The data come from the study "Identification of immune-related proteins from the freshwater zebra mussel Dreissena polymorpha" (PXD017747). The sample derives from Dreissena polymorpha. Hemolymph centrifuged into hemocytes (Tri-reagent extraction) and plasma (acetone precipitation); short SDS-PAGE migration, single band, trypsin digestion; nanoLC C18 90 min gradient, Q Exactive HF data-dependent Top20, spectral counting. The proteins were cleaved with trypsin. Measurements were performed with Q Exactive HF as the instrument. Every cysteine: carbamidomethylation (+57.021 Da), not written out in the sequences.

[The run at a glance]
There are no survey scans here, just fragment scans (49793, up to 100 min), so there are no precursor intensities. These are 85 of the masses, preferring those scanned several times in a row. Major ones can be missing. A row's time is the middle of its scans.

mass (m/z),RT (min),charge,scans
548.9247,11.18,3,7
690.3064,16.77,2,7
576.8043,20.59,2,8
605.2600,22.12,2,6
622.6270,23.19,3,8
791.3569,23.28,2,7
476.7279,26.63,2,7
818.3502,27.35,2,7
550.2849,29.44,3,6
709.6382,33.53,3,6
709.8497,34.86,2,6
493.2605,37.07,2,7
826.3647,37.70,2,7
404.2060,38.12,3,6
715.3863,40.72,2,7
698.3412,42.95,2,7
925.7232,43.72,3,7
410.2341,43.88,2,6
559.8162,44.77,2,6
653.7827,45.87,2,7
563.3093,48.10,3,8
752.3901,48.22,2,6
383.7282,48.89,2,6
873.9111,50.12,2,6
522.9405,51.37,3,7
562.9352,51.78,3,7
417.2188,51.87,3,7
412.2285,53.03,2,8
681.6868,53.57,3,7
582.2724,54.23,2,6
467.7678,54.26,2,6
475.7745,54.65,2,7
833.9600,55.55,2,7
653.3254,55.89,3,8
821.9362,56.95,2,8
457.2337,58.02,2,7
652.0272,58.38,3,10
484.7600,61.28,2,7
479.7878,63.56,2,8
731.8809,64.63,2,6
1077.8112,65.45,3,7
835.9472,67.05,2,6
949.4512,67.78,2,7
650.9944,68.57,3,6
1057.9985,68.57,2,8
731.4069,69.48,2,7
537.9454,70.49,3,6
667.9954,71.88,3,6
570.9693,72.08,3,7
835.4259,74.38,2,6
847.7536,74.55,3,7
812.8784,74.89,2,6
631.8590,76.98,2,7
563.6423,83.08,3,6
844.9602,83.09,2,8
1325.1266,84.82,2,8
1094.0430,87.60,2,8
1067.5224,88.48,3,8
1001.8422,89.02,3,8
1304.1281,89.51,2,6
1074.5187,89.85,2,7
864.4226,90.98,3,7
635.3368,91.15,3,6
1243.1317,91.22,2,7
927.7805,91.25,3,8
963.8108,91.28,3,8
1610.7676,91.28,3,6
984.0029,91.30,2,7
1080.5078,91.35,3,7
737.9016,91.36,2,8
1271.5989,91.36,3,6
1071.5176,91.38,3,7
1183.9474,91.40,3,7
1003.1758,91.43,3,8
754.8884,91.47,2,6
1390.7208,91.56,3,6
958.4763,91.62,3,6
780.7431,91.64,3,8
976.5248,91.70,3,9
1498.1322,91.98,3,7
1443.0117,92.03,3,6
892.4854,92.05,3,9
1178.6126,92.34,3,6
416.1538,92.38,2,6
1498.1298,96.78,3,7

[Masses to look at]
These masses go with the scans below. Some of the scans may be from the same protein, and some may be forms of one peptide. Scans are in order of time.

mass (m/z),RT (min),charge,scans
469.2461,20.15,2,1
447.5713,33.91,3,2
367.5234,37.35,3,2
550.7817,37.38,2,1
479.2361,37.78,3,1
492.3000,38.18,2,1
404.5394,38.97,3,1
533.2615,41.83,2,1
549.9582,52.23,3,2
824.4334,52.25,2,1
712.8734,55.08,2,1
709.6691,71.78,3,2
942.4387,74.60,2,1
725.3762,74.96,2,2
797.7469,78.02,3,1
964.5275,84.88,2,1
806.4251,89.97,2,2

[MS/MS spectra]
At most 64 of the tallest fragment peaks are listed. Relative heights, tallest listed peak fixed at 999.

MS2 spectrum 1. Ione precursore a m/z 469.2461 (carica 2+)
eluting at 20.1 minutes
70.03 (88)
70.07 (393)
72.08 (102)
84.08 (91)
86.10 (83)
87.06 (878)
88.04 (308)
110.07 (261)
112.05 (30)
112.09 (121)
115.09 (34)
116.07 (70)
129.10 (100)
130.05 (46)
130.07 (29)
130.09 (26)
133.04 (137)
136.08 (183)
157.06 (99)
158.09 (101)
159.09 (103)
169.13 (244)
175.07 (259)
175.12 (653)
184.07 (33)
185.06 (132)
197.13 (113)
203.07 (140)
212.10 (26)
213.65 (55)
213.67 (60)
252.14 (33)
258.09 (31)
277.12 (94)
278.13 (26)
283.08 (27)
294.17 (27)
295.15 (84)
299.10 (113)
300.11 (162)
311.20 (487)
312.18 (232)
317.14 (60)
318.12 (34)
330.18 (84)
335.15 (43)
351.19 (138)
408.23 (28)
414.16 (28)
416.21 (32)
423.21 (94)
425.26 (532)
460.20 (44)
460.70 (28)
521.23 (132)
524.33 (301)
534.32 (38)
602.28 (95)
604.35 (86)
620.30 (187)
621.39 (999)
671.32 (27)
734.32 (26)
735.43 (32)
Match: DSNPVIHR
Confidence: 99%
Protein: Uncharacterized protein (DPMN_187128, A0A9D4DMR7)
Annotation: y5 at 621.39; immonium N at 87.06; y1 at 175.12; y3 at 425.26; y5++ at 311.20; immonium P at 70.07; a1 at 88.04; y4 at 524.33; immonium H at 110.07; a2 at 175.07; internal-PV-CO at 169.13; y2 at 312.18; b2 at 203.07; b2-H2O at 185.06; immonium R-NH3 at 112.09; internal-PV at 197.13; b3-H2O at 299.10; immonium V at 72.08; y1-NH3 at 158.09; y5-NH3 at 604.35; y2-NH3 at 295.15; immonium L/I at 86.10; y6 at 735.43; b4 at 414.16; y3-NH3 at 408.23; y2-H2O at 294.17; internal-NP at 212.10

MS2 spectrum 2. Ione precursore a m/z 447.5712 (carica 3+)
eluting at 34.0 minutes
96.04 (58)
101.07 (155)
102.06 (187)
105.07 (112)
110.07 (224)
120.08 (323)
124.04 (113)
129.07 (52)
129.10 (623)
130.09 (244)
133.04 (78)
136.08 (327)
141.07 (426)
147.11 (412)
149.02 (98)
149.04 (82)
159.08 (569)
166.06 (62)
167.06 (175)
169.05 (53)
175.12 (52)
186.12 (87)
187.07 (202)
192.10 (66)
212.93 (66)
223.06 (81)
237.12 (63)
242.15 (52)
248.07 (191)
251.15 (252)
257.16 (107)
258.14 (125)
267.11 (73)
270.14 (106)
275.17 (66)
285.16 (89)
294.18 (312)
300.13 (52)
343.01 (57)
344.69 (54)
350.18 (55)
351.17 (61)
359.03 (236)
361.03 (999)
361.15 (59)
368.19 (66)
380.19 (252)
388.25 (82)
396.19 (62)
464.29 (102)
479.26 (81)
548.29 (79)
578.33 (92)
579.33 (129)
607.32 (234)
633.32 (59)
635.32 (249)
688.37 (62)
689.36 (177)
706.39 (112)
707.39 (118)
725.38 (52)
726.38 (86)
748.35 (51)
Match: LHEVAGVSCLQK
Confidence: 99%
Protein: SRCR domain-containing protein (DPMN_026702, A0A9D4LTW9)
Annotation: y1-H2O at 129.10; y1 at 147.11; b2 at 251.15; b3 at 380.19; y5 at 635.32; y1-NH3 at 130.09; b6 at 607.32; immonium H at 110.07; immonium E at 102.06; immonium Q at 101.07; y2-NH3 at 258.14; b7 at 706.39; y2-H2O at 257.16; y3 at 388.25; b4 at 479.26; y4 at 548.29; immonium C(cam) at 133.04; y2 at 275.17; b7-H2O at 688.37; internal-SCL at 361.15; b7-H2O++ at 344.69

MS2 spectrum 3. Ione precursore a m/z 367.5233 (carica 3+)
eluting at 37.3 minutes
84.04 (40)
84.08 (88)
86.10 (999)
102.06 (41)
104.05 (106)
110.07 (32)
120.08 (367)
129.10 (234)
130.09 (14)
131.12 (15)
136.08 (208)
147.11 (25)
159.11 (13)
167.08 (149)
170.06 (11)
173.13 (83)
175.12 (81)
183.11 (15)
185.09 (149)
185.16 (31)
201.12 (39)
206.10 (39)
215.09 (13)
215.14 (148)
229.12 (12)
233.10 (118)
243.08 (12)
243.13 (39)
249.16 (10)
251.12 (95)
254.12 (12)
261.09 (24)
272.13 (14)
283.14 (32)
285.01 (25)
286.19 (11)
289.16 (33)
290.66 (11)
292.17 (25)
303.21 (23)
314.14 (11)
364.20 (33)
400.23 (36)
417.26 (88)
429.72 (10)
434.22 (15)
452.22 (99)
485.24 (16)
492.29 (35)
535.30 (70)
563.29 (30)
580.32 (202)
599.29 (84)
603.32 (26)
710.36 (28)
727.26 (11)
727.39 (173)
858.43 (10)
Match: IEMFYNRK
Confidence: 99%
Protein: Uncharacterized protein (DPMN_187128, A0A9D4DMR7)
Annotation: immonium L/I at 86.10; immonium F at 120.08; y1-H2O at 129.10; immonium Y at 136.08; y4 at 580.32; y5 at 727.39; a2 at 215.14; internal-EM-CO at 233.10; immonium M at 104.05; y3 at 417.26; immonium K-NH3 at 84.08; immonium E at 102.06; immonium E-H2O at 84.04; b2 at 243.13; y3-NH3 at 400.23; y5++ at 364.20; y4-NH3 at 563.29; y5-NH3 at 710.36; y1 at 147.11; internal-EM at 261.09; y2 at 303.21; y7-H2O++ at 485.24; y1-NH3 at 130.09; internal-EM-H2O at 243.08; y2-NH3 at 286.19; y4++ at 290.66; y6++ at 429.72; y6 at 858.43

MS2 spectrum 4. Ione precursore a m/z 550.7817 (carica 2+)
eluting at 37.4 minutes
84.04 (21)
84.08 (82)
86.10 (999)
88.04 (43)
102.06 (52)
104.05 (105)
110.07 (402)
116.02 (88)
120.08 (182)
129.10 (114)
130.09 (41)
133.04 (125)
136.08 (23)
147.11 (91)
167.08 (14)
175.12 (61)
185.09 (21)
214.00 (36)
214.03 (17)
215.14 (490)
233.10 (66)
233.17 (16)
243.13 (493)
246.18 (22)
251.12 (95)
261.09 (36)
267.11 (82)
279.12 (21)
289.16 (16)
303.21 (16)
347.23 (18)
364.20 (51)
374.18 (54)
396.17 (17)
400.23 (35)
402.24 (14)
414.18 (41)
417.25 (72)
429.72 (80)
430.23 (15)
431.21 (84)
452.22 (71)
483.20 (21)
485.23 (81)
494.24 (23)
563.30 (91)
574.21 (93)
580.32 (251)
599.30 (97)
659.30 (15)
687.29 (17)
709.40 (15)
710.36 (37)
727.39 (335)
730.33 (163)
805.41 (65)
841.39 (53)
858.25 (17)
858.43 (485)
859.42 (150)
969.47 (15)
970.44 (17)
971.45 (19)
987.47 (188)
Same neutral mass as scan 3, in a different charge state and at about the same time. The peaks in common include scan 3's y1, y2, y3, y4, y5, y5++, y6 and y6++.
Match: IEMFYNRK
Confidence: 99%
Protein: Uncharacterized protein (DPMN_187128, A0A9D4DMR7)
Annotation: immonium L/I at 86.10; b2 at 243.13; a2 at 215.14; y6 at 858.43; y5 at 727.39; y4 at 580.32; y7 at 987.47; immonium F at 120.08; y1-H2O at 129.10; immonium M at 104.05; internal-MF-CO at 251.12; y1 at 147.11; immonium K-NH3 at 84.08; y7-H2O++ at 485.23; y6++ at 429.72; y3 at 417.25; internal-EM-CO at 233.10; b3 at 374.18; y6-NH3 at 841.39; immonium E at 102.06; y5++ at 364.20; y1-NH3 at 130.09; y5-NH3 at 710.36; internal-EM at 261.09; y3-NH3 at 400.23; y7++ at 494.24; immonium Y at 136.08; internal-MF at 279.12; immonium E-H2O at 84.04; y7-NH3 M+1 at 971.45; y7-NH3 at 970.44; y2 at 303.21; y7-H2O at 969.47
Probably mixed in: HEFCLCGGQSETVK/3 at m/z 551.24, with y2 at 246.18; b2 at 267.11; y3 at 347.23; b3 at 414.18; y5 at 563.30; b4 at 574.21

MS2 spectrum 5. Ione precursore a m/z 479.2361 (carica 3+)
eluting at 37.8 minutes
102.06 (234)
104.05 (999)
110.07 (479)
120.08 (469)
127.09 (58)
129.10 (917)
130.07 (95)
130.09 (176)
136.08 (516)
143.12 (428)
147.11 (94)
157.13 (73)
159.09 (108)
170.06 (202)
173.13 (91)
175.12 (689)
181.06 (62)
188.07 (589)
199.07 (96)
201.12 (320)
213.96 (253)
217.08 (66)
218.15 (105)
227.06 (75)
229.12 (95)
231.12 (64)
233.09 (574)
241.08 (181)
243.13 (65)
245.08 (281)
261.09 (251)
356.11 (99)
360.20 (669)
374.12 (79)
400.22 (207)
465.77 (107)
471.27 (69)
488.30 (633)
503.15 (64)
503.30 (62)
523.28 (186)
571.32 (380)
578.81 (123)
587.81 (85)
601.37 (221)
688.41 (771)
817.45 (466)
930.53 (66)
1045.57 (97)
Match: MEEDLESLKGQR with an M+1 precursor
Confidence: 99%
Protein: Uncharacterized protein (DPMN_190471, A0A9D4ID56)
Annotation: immonium M at 104.05; y6 at 688.41; y1 at 175.12; y3 at 360.20; y4 at 488.30; a2 at 233.09; y7 at 817.45; internal-SL at 201.12; internal-ED at 245.08; b2 at 261.09; immonium E at 102.06; y5 at 601.37; y7-H2O++ at 400.22; y9++ at 523.28; y10-H2O++ at 578.81; y8++ at 465.77; internal-EED-H2O at 356.11; y9 at 1045.57; internal-ES-H2O at 199.07; internal-DL at 229.12; internal-SL-CO at 173.13; y10++ at 587.81; internal-EED at 374.12; internal-ED-H2O at 227.06; y4-NH3 at 471.27; y8 at 930.53; internal-ES at 217.08; internal-LE at 243.13

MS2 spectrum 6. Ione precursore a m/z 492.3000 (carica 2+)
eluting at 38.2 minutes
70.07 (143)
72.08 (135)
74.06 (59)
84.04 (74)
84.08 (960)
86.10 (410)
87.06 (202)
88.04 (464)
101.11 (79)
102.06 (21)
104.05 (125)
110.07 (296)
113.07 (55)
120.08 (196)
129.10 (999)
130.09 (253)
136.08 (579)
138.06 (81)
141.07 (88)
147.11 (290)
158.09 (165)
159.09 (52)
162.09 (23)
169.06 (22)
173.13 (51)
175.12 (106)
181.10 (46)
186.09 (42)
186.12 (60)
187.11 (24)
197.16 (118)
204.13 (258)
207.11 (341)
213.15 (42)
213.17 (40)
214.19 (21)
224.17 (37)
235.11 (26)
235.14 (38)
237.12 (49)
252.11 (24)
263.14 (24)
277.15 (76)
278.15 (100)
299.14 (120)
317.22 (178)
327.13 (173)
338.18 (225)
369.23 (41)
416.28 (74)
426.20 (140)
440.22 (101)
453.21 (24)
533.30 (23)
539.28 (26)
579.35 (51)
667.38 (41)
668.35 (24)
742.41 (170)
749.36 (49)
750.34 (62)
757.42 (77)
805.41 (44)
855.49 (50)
Match: KIYYVIGK
Confidence: 99%
Protein: Uncharacterized protein (DPMN_187128, A0A9D4DMR7)
Annotation: y1-H2O at 129.10; immonium K-NH3 at 84.08; immonium Y at 136.08; immonium L/I at 86.10; y1 at 147.11; y2 at 204.13; y1-NH3 at 130.09; y3 at 317.22; y6 at 742.41; internal-YYV at 426.20; immonium V at 72.08; internal-IYY at 440.22; a1 at 101.11; y4 at 416.28; y2-H2O at 186.12; y5 at 579.35; y7 at 855.49; b5 at 667.38; b2-H2O at 224.17; internal-IYYV at 539.28; y2-NH3 at 187.11; a2 at 214.19

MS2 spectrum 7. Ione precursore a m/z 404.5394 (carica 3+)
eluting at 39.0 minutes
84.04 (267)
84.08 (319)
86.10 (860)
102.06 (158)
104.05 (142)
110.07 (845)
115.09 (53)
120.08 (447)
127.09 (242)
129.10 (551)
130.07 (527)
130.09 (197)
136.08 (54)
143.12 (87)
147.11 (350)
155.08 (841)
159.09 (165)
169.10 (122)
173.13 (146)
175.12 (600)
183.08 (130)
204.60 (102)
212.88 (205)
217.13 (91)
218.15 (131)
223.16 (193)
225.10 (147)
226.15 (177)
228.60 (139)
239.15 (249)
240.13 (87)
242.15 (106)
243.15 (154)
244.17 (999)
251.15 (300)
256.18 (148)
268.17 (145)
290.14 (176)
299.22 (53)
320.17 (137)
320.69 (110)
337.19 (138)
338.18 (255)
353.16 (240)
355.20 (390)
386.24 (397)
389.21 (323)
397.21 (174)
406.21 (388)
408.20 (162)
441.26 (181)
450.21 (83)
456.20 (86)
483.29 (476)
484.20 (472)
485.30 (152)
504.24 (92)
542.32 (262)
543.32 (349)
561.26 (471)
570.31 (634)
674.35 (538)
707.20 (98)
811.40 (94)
Match: EASLHLGDVDR
Confidence: 99%
Protein: Uncharacterized protein (DPMN_190471, A0A9D4ID56)
Annotation: immonium L/I at 86.10; immonium H at 110.07; y1 at 175.12; y6 at 674.35; y5 at 561.26; y7++ at 406.21; y3 at 389.21; immonium E-H2O at 84.04; internal-SLH at 338.18; y2 at 290.14; a1 at 102.06; internal-SLH-H2O at 320.17; b2-H2O at 183.08; y7 at 811.40; y4 at 504.24
Probably mixed in: SHAGMPFPPAAK/3 at m/z 404.21, with y1 at 147.11; y2 at 218.15; b2 at 225.10; b4 at 353.16; y4 at 386.24; y5 at 483.29; b5 at 484.20

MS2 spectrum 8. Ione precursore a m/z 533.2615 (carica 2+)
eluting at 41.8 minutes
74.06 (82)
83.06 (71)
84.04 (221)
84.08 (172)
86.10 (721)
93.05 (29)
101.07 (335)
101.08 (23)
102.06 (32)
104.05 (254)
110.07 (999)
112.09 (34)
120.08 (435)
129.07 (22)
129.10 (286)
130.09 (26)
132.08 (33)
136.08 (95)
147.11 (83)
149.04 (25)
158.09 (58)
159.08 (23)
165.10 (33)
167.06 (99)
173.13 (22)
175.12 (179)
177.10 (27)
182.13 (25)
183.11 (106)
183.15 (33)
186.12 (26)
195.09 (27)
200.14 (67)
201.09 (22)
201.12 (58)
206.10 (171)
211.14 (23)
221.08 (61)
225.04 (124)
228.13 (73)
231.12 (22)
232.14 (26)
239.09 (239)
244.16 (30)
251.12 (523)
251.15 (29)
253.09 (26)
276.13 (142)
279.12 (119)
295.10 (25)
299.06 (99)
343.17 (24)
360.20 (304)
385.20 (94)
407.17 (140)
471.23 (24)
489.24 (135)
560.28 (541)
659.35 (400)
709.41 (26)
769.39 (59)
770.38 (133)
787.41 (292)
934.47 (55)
Match: MFQVAEGAGR
Confidence: 99%
Protein: Uncharacterized protein (DPMN_190471, A0A9D4ID56)
Annotation: y6 at 560.28; a2 at 251.12; immonium F at 120.08; y7 at 659.35; immonium Q at 101.07; y4 at 360.20; y8 at 787.41; immonium M at 104.05; immonium E-H2O at 84.04; y1 at 175.12; internal-FQ at 276.13; b3 at 407.17; y5 at 489.24; y8-NH3 at 770.38; b2 at 279.12; y8-H2O++ at 385.20; internal-QV at 228.13; internal-QV-CO at 200.14; y8-H2O at 769.39; y1-NH3 at 158.09; y9 at 934.47; immonium R-NH3 at 112.09; immonium E at 102.06; y2 at 232.14; y4-NH3 at 343.17; y5-H2O at 471.23; internal-GA at 129.07; internal-AE at 201.09

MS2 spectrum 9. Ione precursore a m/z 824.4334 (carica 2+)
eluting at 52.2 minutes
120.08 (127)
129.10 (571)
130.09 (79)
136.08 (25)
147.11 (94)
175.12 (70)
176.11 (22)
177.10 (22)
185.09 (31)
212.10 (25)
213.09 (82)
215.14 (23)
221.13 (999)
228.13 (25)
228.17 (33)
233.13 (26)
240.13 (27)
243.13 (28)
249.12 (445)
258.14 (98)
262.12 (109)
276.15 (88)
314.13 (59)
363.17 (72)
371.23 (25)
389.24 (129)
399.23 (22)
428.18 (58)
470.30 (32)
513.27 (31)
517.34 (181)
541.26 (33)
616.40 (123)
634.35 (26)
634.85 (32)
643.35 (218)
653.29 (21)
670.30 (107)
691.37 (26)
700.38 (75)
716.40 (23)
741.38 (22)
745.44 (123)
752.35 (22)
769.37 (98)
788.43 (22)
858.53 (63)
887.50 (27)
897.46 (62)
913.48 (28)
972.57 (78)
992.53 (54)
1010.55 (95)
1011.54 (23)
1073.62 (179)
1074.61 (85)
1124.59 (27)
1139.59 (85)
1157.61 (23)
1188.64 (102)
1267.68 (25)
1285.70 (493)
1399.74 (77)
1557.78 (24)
Match: TFNPDTNLEVKIEK
Confidence: 99%
Protein: Uncharacterized protein (DPMN_187128, A0A9D4DMR7)
Annotation: a2 at 221.13; y1-H2O at 129.10; y11 at 1285.70; b2 at 249.12; y11++ at 643.35; y4 at 517.34; y9 at 1073.62; y3 at 389.24; immonium F at 120.08; y6 at 745.44; y5 at 616.40; internal-FN at 262.12; internal-PDTNLE at 670.30; y10 at 1188.64; y2-H2O at 258.14; y1 at 147.11; y2 at 276.15; internal-PD at 213.09; y1-NH3 at 130.09; y8 at 972.57; y12 at 1399.74; y12++ at 700.38; b3 at 363.17; y7 at 858.53; internal-PDT at 314.13; internal-NPDT at 428.18; internal-VK at 228.17; internal-PDTNL at 541.26; y11-NH3++ at 634.85; internal-LEVK at 470.30; internal-PD-CO at 185.09; internal-LE at 243.13; y12-H2O++ at 691.37; y11-H2O++ at 634.35; internal-NP at 212.10; internal-NL at 228.13; y11-H2O at 1267.68; y3-H2O at 371.23; internal-LE-CO at 215.14

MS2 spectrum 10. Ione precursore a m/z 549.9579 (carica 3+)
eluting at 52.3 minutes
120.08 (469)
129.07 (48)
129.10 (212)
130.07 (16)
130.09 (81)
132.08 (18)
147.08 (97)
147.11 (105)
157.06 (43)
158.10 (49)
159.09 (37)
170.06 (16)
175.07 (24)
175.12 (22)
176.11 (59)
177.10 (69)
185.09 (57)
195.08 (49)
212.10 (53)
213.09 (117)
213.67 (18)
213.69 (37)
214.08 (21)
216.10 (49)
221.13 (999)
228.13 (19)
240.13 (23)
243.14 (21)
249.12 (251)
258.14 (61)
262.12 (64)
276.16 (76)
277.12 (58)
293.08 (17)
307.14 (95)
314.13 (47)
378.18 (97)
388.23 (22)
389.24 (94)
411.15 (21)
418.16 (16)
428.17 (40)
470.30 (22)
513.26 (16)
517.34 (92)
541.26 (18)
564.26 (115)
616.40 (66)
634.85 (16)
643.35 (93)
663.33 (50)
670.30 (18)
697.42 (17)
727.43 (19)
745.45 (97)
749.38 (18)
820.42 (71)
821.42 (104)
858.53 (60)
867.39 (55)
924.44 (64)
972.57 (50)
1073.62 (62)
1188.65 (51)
The same neutral mass as scan 9, at another charge and at about the same time. The peaks in common include that scan's y4, y5, y6, y7, y8, y9, y10 and y11++.
Match: TFNPDTNLEVKIEK
Confidence: 99%
Protein: Uncharacterized protein (DPMN_187128, A0A9D4DMR7)
Annotation: a2 at 221.13; immonium F at 120.08; b2 at 249.12; y1-H2O at 129.10; internal-PD at 213.09; y1 at 147.11; y6 at 745.45; y3 at 389.24; y11++ at 643.35; y4 at 517.34; y1-NH3 at 130.09; y2 at 276.16; y5 at 616.40; internal-FN at 262.12; y9 at 1073.62; y2-H2O at 258.14; y7 at 858.53; internal-PD-CO at 185.09; internal-NP at 212.10; y10 at 1188.65; y8 at 972.57; internal-TN at 216.10; internal-PDT at 314.13; internal-NPDT at 428.17; internal-LEVK at 470.30; internal-LE at 243.14; internal-NL at 228.13; y6-H2O at 727.43; internal-PDTNL at 541.26

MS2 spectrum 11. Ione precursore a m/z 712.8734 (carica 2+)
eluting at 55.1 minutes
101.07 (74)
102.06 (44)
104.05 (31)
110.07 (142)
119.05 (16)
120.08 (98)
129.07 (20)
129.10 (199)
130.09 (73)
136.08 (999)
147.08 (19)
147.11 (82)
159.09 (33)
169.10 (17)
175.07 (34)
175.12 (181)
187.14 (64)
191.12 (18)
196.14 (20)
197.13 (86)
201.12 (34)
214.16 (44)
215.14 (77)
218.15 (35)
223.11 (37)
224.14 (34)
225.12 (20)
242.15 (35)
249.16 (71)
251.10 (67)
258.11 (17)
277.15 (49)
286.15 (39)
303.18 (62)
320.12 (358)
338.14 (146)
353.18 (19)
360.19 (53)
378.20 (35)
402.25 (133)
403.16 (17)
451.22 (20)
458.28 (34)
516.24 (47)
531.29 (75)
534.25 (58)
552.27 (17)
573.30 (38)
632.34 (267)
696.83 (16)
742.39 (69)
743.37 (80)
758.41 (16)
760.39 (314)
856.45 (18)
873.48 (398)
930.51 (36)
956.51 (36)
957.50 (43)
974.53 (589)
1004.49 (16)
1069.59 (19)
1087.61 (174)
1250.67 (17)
Match: SSYLTLQTEVQR
Confidence: 99%
Protein: Uncharacterized protein (DPMN_190471, A0A9D4ID56)
Annotation: immonium Y at 136.08; y8 at 974.53; y7 at 873.48; b3-H2O at 320.12; y6 at 760.39; y5 at 632.34; y1 at 175.12; y9 at 1087.61; b3 at 338.14; y3 at 402.25; internal-LT-H2O at 197.13; y6-NH3 at 743.37; internal-LT at 215.14; y4 at 531.29; immonium Q at 101.07; internal-YL-CO at 249.16; y6-H2O at 742.39; internal-SY at 251.10; internal-LT-CO at 187.14; y2 at 303.18; b5-H2O at 534.25; internal-YLT-H2O at 360.19; internal-YL at 277.15; immonium E at 102.06; internal-LQ-CO at 214.16; y8-NH3 at 957.50; y2-NH3 at 286.15; internal-SY-CO at 223.11; y8-H2O at 956.51; internal-LQ at 242.15; internal-YLT at 378.20; b2 at 175.07; b4 at 451.22; a2 at 147.08; y9-H2O at 1069.59; y7-NH3 at 856.45; y10 at 1250.67; b5 at 552.27

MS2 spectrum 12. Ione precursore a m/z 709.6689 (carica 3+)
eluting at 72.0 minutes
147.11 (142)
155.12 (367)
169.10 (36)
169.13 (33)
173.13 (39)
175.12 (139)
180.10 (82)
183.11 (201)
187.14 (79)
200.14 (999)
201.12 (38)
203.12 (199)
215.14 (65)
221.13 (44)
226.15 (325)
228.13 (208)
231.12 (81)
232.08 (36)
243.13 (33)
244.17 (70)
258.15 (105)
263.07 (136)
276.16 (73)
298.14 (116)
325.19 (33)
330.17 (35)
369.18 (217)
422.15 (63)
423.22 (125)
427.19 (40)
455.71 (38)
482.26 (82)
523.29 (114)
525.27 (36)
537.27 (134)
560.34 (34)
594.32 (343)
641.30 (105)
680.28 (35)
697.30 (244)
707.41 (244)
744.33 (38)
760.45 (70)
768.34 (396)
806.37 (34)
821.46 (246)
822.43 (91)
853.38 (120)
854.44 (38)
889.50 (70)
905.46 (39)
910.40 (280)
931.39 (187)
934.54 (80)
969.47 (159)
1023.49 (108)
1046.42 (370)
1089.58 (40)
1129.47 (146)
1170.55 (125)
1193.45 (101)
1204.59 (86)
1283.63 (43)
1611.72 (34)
Match: NLT(-h2o)KPVDALM(ox)DYACNFEK
Confidence: 40%
Runners-up: NLTKPVD(-h2o)ALM(ox)DYACNFEK (confidence 25%)
Too few site-determining ions to place the modification firmly.
Protein: Uncharacterized protein (DPMN_187128, A0A9D4DMR7), if the peptide is right
Annotation for the first candidate: a2 at 200.14; y6 at 768.34; y8 at 1046.42; internal-KP at 226.15; b8 at 821.46; y5 at 697.30; b2 at 228.13; y7 at 931.39; y9-CH4SO at 1129.47; y1 at 147.11; internal-M(ox)D at 263.07; y4 at 537.27; y3 at 423.22; y2-H2O at 258.15; y9 at 1193.45; b9 at 934.54; y2 at 276.16; internal-CNF at 422.15; internal-AC at 232.08

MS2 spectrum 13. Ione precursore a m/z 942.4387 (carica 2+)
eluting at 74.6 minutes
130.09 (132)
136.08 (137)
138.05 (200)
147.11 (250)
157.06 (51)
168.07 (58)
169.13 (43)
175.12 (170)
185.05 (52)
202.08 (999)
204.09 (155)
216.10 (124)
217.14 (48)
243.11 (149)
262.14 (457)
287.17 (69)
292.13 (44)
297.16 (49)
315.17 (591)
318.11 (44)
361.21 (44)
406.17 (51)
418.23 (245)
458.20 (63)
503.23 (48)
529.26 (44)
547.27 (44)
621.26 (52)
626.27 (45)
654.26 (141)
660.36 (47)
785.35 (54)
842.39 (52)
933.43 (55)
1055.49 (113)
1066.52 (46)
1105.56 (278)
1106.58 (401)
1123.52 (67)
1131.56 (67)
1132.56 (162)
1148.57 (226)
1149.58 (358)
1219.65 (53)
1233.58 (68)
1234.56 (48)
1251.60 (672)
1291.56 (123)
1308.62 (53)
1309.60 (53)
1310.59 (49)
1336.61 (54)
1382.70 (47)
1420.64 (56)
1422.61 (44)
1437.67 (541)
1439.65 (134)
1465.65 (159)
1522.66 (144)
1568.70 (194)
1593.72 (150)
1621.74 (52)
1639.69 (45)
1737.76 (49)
Match: SNLM(ox)GETVNCVLEGVDK with an M+3 precursor
Confidence: 80%
Runners-up: SNLM(ox)GETVN(deam)CVLEGVDK with an M+2 precursor (confidence 5%)
A deamidated peptide is hard to tell from a heavier isotope of the unmodified one.
Protein: Uncharacterized protein (DPMN_187128, A0A9D4DMR7)
Annotation for the first candidate: b2 at 202.08; b3 at 315.17; y2 at 262.14; y1 at 147.11; y4 at 418.23; y10 at 1132.56; y1-NH3 at 130.09; a3 at 287.17; b2-NH3 at 185.05; b3-H2O at 297.16; y6 at 660.36; y5-H2O at 529.26; y3 at 361.21; y5 at 547.27

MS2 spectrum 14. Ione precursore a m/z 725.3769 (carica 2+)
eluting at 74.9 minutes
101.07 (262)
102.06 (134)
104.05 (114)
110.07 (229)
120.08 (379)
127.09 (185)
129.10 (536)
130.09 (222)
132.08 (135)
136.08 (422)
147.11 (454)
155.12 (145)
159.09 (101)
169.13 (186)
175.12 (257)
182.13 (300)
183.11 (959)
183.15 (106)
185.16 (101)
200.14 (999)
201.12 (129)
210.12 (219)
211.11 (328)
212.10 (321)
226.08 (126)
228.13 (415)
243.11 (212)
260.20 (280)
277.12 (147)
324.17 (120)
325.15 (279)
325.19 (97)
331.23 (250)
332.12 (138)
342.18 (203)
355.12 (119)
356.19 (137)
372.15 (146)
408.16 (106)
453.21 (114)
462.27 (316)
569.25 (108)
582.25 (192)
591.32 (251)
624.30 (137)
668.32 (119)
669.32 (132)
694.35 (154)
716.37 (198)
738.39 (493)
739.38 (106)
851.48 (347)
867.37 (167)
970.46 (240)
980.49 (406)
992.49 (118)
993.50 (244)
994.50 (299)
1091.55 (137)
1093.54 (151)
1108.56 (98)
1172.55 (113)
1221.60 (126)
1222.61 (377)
Match: QVNQELFEMALK
Confidence: 99%
Protein: Uncharacterized protein (DPMN_187128, A0A9D4DMR7)
Annotation: a2 at 200.14; y1-H2O at 129.10; y6 at 738.39; y1 at 147.11; b2 at 228.13; immonium F at 120.08; y10 at 1222.61; b2-NH3 at 211.11; y4 at 462.27; y2 at 260.20; b3-NH3 at 325.15; a1 at 101.07; y5 at 591.32; y3 at 331.23; b8-H2O at 970.46; y1-NH3 at 130.09; b2-H2O at 210.12; internal-NQ at 243.11; b3 at 342.18; prec-H2O++ at 716.37; b5-NH3 at 582.25; b6-H2O at 694.35; internal-FE at 277.12; y9-NH3 at 1091.55; immonium E at 102.06; b3-H2O at 324.17; immonium M at 104.05; b4-NH3 at 453.21; b10-H2O at 1172.55; internal-FEM at 408.16; y9 at 1108.56

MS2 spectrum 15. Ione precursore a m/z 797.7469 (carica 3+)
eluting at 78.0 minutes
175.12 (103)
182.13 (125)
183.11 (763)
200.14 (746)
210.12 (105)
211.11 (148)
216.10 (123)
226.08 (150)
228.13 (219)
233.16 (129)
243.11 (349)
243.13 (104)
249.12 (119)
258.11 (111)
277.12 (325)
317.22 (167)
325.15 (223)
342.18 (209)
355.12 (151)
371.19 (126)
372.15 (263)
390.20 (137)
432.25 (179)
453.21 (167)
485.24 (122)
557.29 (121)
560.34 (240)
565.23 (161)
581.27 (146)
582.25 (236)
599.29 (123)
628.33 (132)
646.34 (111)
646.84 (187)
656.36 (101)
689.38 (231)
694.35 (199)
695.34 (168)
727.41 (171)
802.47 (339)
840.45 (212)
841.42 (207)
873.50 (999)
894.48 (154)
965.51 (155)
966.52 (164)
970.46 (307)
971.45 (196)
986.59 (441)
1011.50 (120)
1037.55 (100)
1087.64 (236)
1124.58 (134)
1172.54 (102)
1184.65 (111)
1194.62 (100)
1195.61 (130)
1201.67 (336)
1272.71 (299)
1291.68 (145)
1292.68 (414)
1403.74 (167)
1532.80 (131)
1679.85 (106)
Compared with scan 14, the neutral mass is about 941.48 Da heavier. The peaks in common include that scan's b2 and b3. Shifted by that mass: that scan's y2 to 1201.67 (y11 here), y3 to 1272.71 (y12 here), y4 to 1403.74 (y13 here), y5 to 1532.80 (y14 here), y6 to 1679.85 (y15 here).
Match: QVNQELFEMALKVSQASLAQ(deam)R
Confidence: 80%
Runners-up: QVNQELFEMALKVSQ(deam)ASLAQR (confidence 5%)
Too few site-determining ions to place the modification firmly.
Protein: Uncharacterized protein (DPMN_187128, A0A9D4DMR7)
Annotation for the first candidate: a2 at 200.14; y11 at 1201.67; b8-H2O at 970.46; y12 at 1272.71; internal-NQE at 372.15; b5-NH3 at 582.25; b3-NH3 at 325.15; b2 at 228.13; y15++ at 840.45; b3 at 342.18; b7-H2O at 841.42; b6-H2O at 694.35; b8-NH3 at 971.45; b6-NH3 at 695.34; b4-NH3 at 453.21; y13 at 1403.74; b2-NH3 at 211.11; b5-H2O at 581.27; internal-ELF at 390.20; y6-H2O at 628.33; y14 at 1532.80; internal-QEL at 371.19; internal-NQEL at 485.24; y5-H2O at 557.29; y11-NH3 at 1184.65; y6 at 646.34; y15 at 1679.85; b2-H2O at 210.12; y1 at 175.12; b10-H2O at 1172.54

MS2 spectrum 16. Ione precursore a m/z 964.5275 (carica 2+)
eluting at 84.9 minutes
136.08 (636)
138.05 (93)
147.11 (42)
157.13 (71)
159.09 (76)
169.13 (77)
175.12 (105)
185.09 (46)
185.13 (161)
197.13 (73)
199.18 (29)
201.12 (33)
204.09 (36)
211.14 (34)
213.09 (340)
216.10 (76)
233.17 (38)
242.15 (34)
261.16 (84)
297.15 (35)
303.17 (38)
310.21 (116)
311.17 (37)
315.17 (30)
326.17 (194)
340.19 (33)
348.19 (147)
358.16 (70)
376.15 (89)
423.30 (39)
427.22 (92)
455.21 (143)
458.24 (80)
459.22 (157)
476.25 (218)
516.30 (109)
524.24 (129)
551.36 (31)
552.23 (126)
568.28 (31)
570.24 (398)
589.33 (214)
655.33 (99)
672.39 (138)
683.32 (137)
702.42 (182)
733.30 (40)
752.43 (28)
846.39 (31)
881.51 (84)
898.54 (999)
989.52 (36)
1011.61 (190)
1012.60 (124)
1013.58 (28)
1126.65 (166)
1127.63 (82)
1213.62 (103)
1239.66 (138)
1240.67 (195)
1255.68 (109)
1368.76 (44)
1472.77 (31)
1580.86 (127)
Match: LAYPDLEDIPVLIQNSK
Confidence: 99%
Protein: arginine--tRNA ligase (DPMN_108013, A0A9D4K7R2)
Annotation: y8 at 898.54; immonium Y at 136.08; internal-PDLED at 570.24; internal-PD at 213.09; y4 at 476.25; y5 at 589.33; internal-PDL at 326.17; y9 at 1011.61; y6 at 702.42; y10 at 1126.65; b2 at 185.13; y4-NH3 at 459.22; b3 at 348.19; internal-PDLE at 455.21; internal-PDLEDI at 683.32; b14 at 1580.86; internal-IPV at 310.21; y11 at 1255.68; internal-YPD at 376.15; y8-NH3 at 881.51; y4-H2O at 458.24; internal-PV-CO at 169.13; internal-PV at 197.13; a2 at 157.13; internal-DLE at 358.16; internal-PD-CO at 185.09; y12 at 1368.76; y1 at 147.11; internal-IPVL at 423.30; internal-IQ at 242.15; internal-IP at 211.14

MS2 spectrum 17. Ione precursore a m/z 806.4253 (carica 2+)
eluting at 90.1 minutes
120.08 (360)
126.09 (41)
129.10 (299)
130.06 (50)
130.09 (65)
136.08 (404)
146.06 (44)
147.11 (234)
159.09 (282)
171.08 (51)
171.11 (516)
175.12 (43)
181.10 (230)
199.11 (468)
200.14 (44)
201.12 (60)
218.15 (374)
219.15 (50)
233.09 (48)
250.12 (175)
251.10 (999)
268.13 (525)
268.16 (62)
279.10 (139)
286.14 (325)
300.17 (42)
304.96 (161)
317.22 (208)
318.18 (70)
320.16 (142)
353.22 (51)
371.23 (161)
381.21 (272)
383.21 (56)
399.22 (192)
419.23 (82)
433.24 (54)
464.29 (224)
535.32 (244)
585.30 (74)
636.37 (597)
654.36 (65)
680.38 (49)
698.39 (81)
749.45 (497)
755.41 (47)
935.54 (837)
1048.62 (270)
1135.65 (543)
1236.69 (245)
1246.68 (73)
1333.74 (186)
Match: N(deam)YPTSLWLTAFVAK
Confidence: 90%
Protein: Uncharacterized protein (DPMN_187128, A0A9D4DMR7)
Annotation: a2 at 251.10; y8 at 935.54; y6 at 636.37; y10 at 1135.65; internal-PTS-H2O at 268.13; internal-VA at 171.11; y7 at 749.45; internal-PT at 199.11; immonium Y at 136.08; y2 at 218.15; immonium F at 120.08; internal-PTS at 286.14; y1-H2O at 129.10; immonium W at 159.09; y9 at 1048.62; y11 at 1236.69; y5 at 535.32; y1 at 147.11; internal-PT-H2O at 181.10; y4 at 464.29; y3 at 317.22; internal-PTSL at 399.22; y12 at 1333.74; internal-TAF at 320.16; b2 at 279.10; internal-TAFV at 419.23; internal-PTSLWL at 698.39; internal-PTSLW at 585.30; internal-AFV at 318.18; y1-NH3 at 130.09; y2-NH3 at 201.12; internal-LTAF at 433.24; y2-H2O at 200.14; internal-LW at 300.17

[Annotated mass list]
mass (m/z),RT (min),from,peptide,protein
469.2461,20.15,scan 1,DSNPVIHR,Uncharacterized protein (A0A9D4DMR7)
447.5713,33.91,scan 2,LHEVAGVSCLQK,SRCR domain-containing protein (A0A9D4LTW9)
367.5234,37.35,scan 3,IEMFYNRK,Uncharacterized protein (A0A9D4DMR7)
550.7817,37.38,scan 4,IEMFYNRK,Uncharacterized protein (A0A9D4DMR7)
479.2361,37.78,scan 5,MEEDLESLKGQR with an M+1 precursor,Uncharacterized protein (A0A9D4ID56)
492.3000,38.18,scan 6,KIYYVIGK,Uncharacterized protein (A0A9D4DMR7)
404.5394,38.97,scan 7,EASLHLGDVDR,Uncharacterized protein (A0A9D4ID56)
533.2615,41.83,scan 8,MFQVAEGAGR,Uncharacterized protein (A0A9D4ID56)
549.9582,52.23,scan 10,TFNPDTNLEVKIEK,Uncharacterized protein (A0A9D4DMR7)
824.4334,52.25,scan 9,TFNPDTNLEVKIEK,Uncharacterized protein (A0A9D4DMR7)
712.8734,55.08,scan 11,SSYLTLQTEVQR,Uncharacterized protein (A0A9D4ID56)
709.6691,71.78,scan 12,NLT(-h2o)KPVDALM(ox)DYACNFEK (only a guess),"Uncharacterized protein (A0A9D4DMR7), if the peptide is right"
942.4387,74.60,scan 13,SNLM(ox)GETVNCVLEGVDK with an M+3 precursor (uncertain),Uncharacterized protein (A0A9D4DMR7)
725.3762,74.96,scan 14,QVNQELFEMALK,Uncharacterized protein (A0A9D4DMR7)
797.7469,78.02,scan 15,QVNQELFEMALKVSQASLAQ(deam)R (site uncertain),Uncharacterized protein (A0A9D4DMR7)
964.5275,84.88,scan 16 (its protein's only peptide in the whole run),LAYPDLEDIPVLIQNSK,arginine--tRNA ligase (A0A9D4K7R2) (rests on one peptide)
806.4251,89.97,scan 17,N(deam)YPTSLWLTAFVAK,Uncharacterized protein (A0A9D4DMR7)

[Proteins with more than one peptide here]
- Scans 1, 3, 4, 6, 9, 10, 13, 14, 15 and 17: 8 peptides of Uncharacterized protein (DPMN_187128, A0A9D4DMR7). These scans cover residues 219-235, 302-315, 353-360, 523-536, 581-588, 799-819 and 899-906 of its 957 residues. Scan 12 may belong here too.
- Scans 5, 7, 8 and 11: 4 peptides of Uncharacterized protein (DPMN_190471, A0A9D4ID56). These scans cover residues 82-93, 140-151, 154-163 and 275-285 of its 398 residues.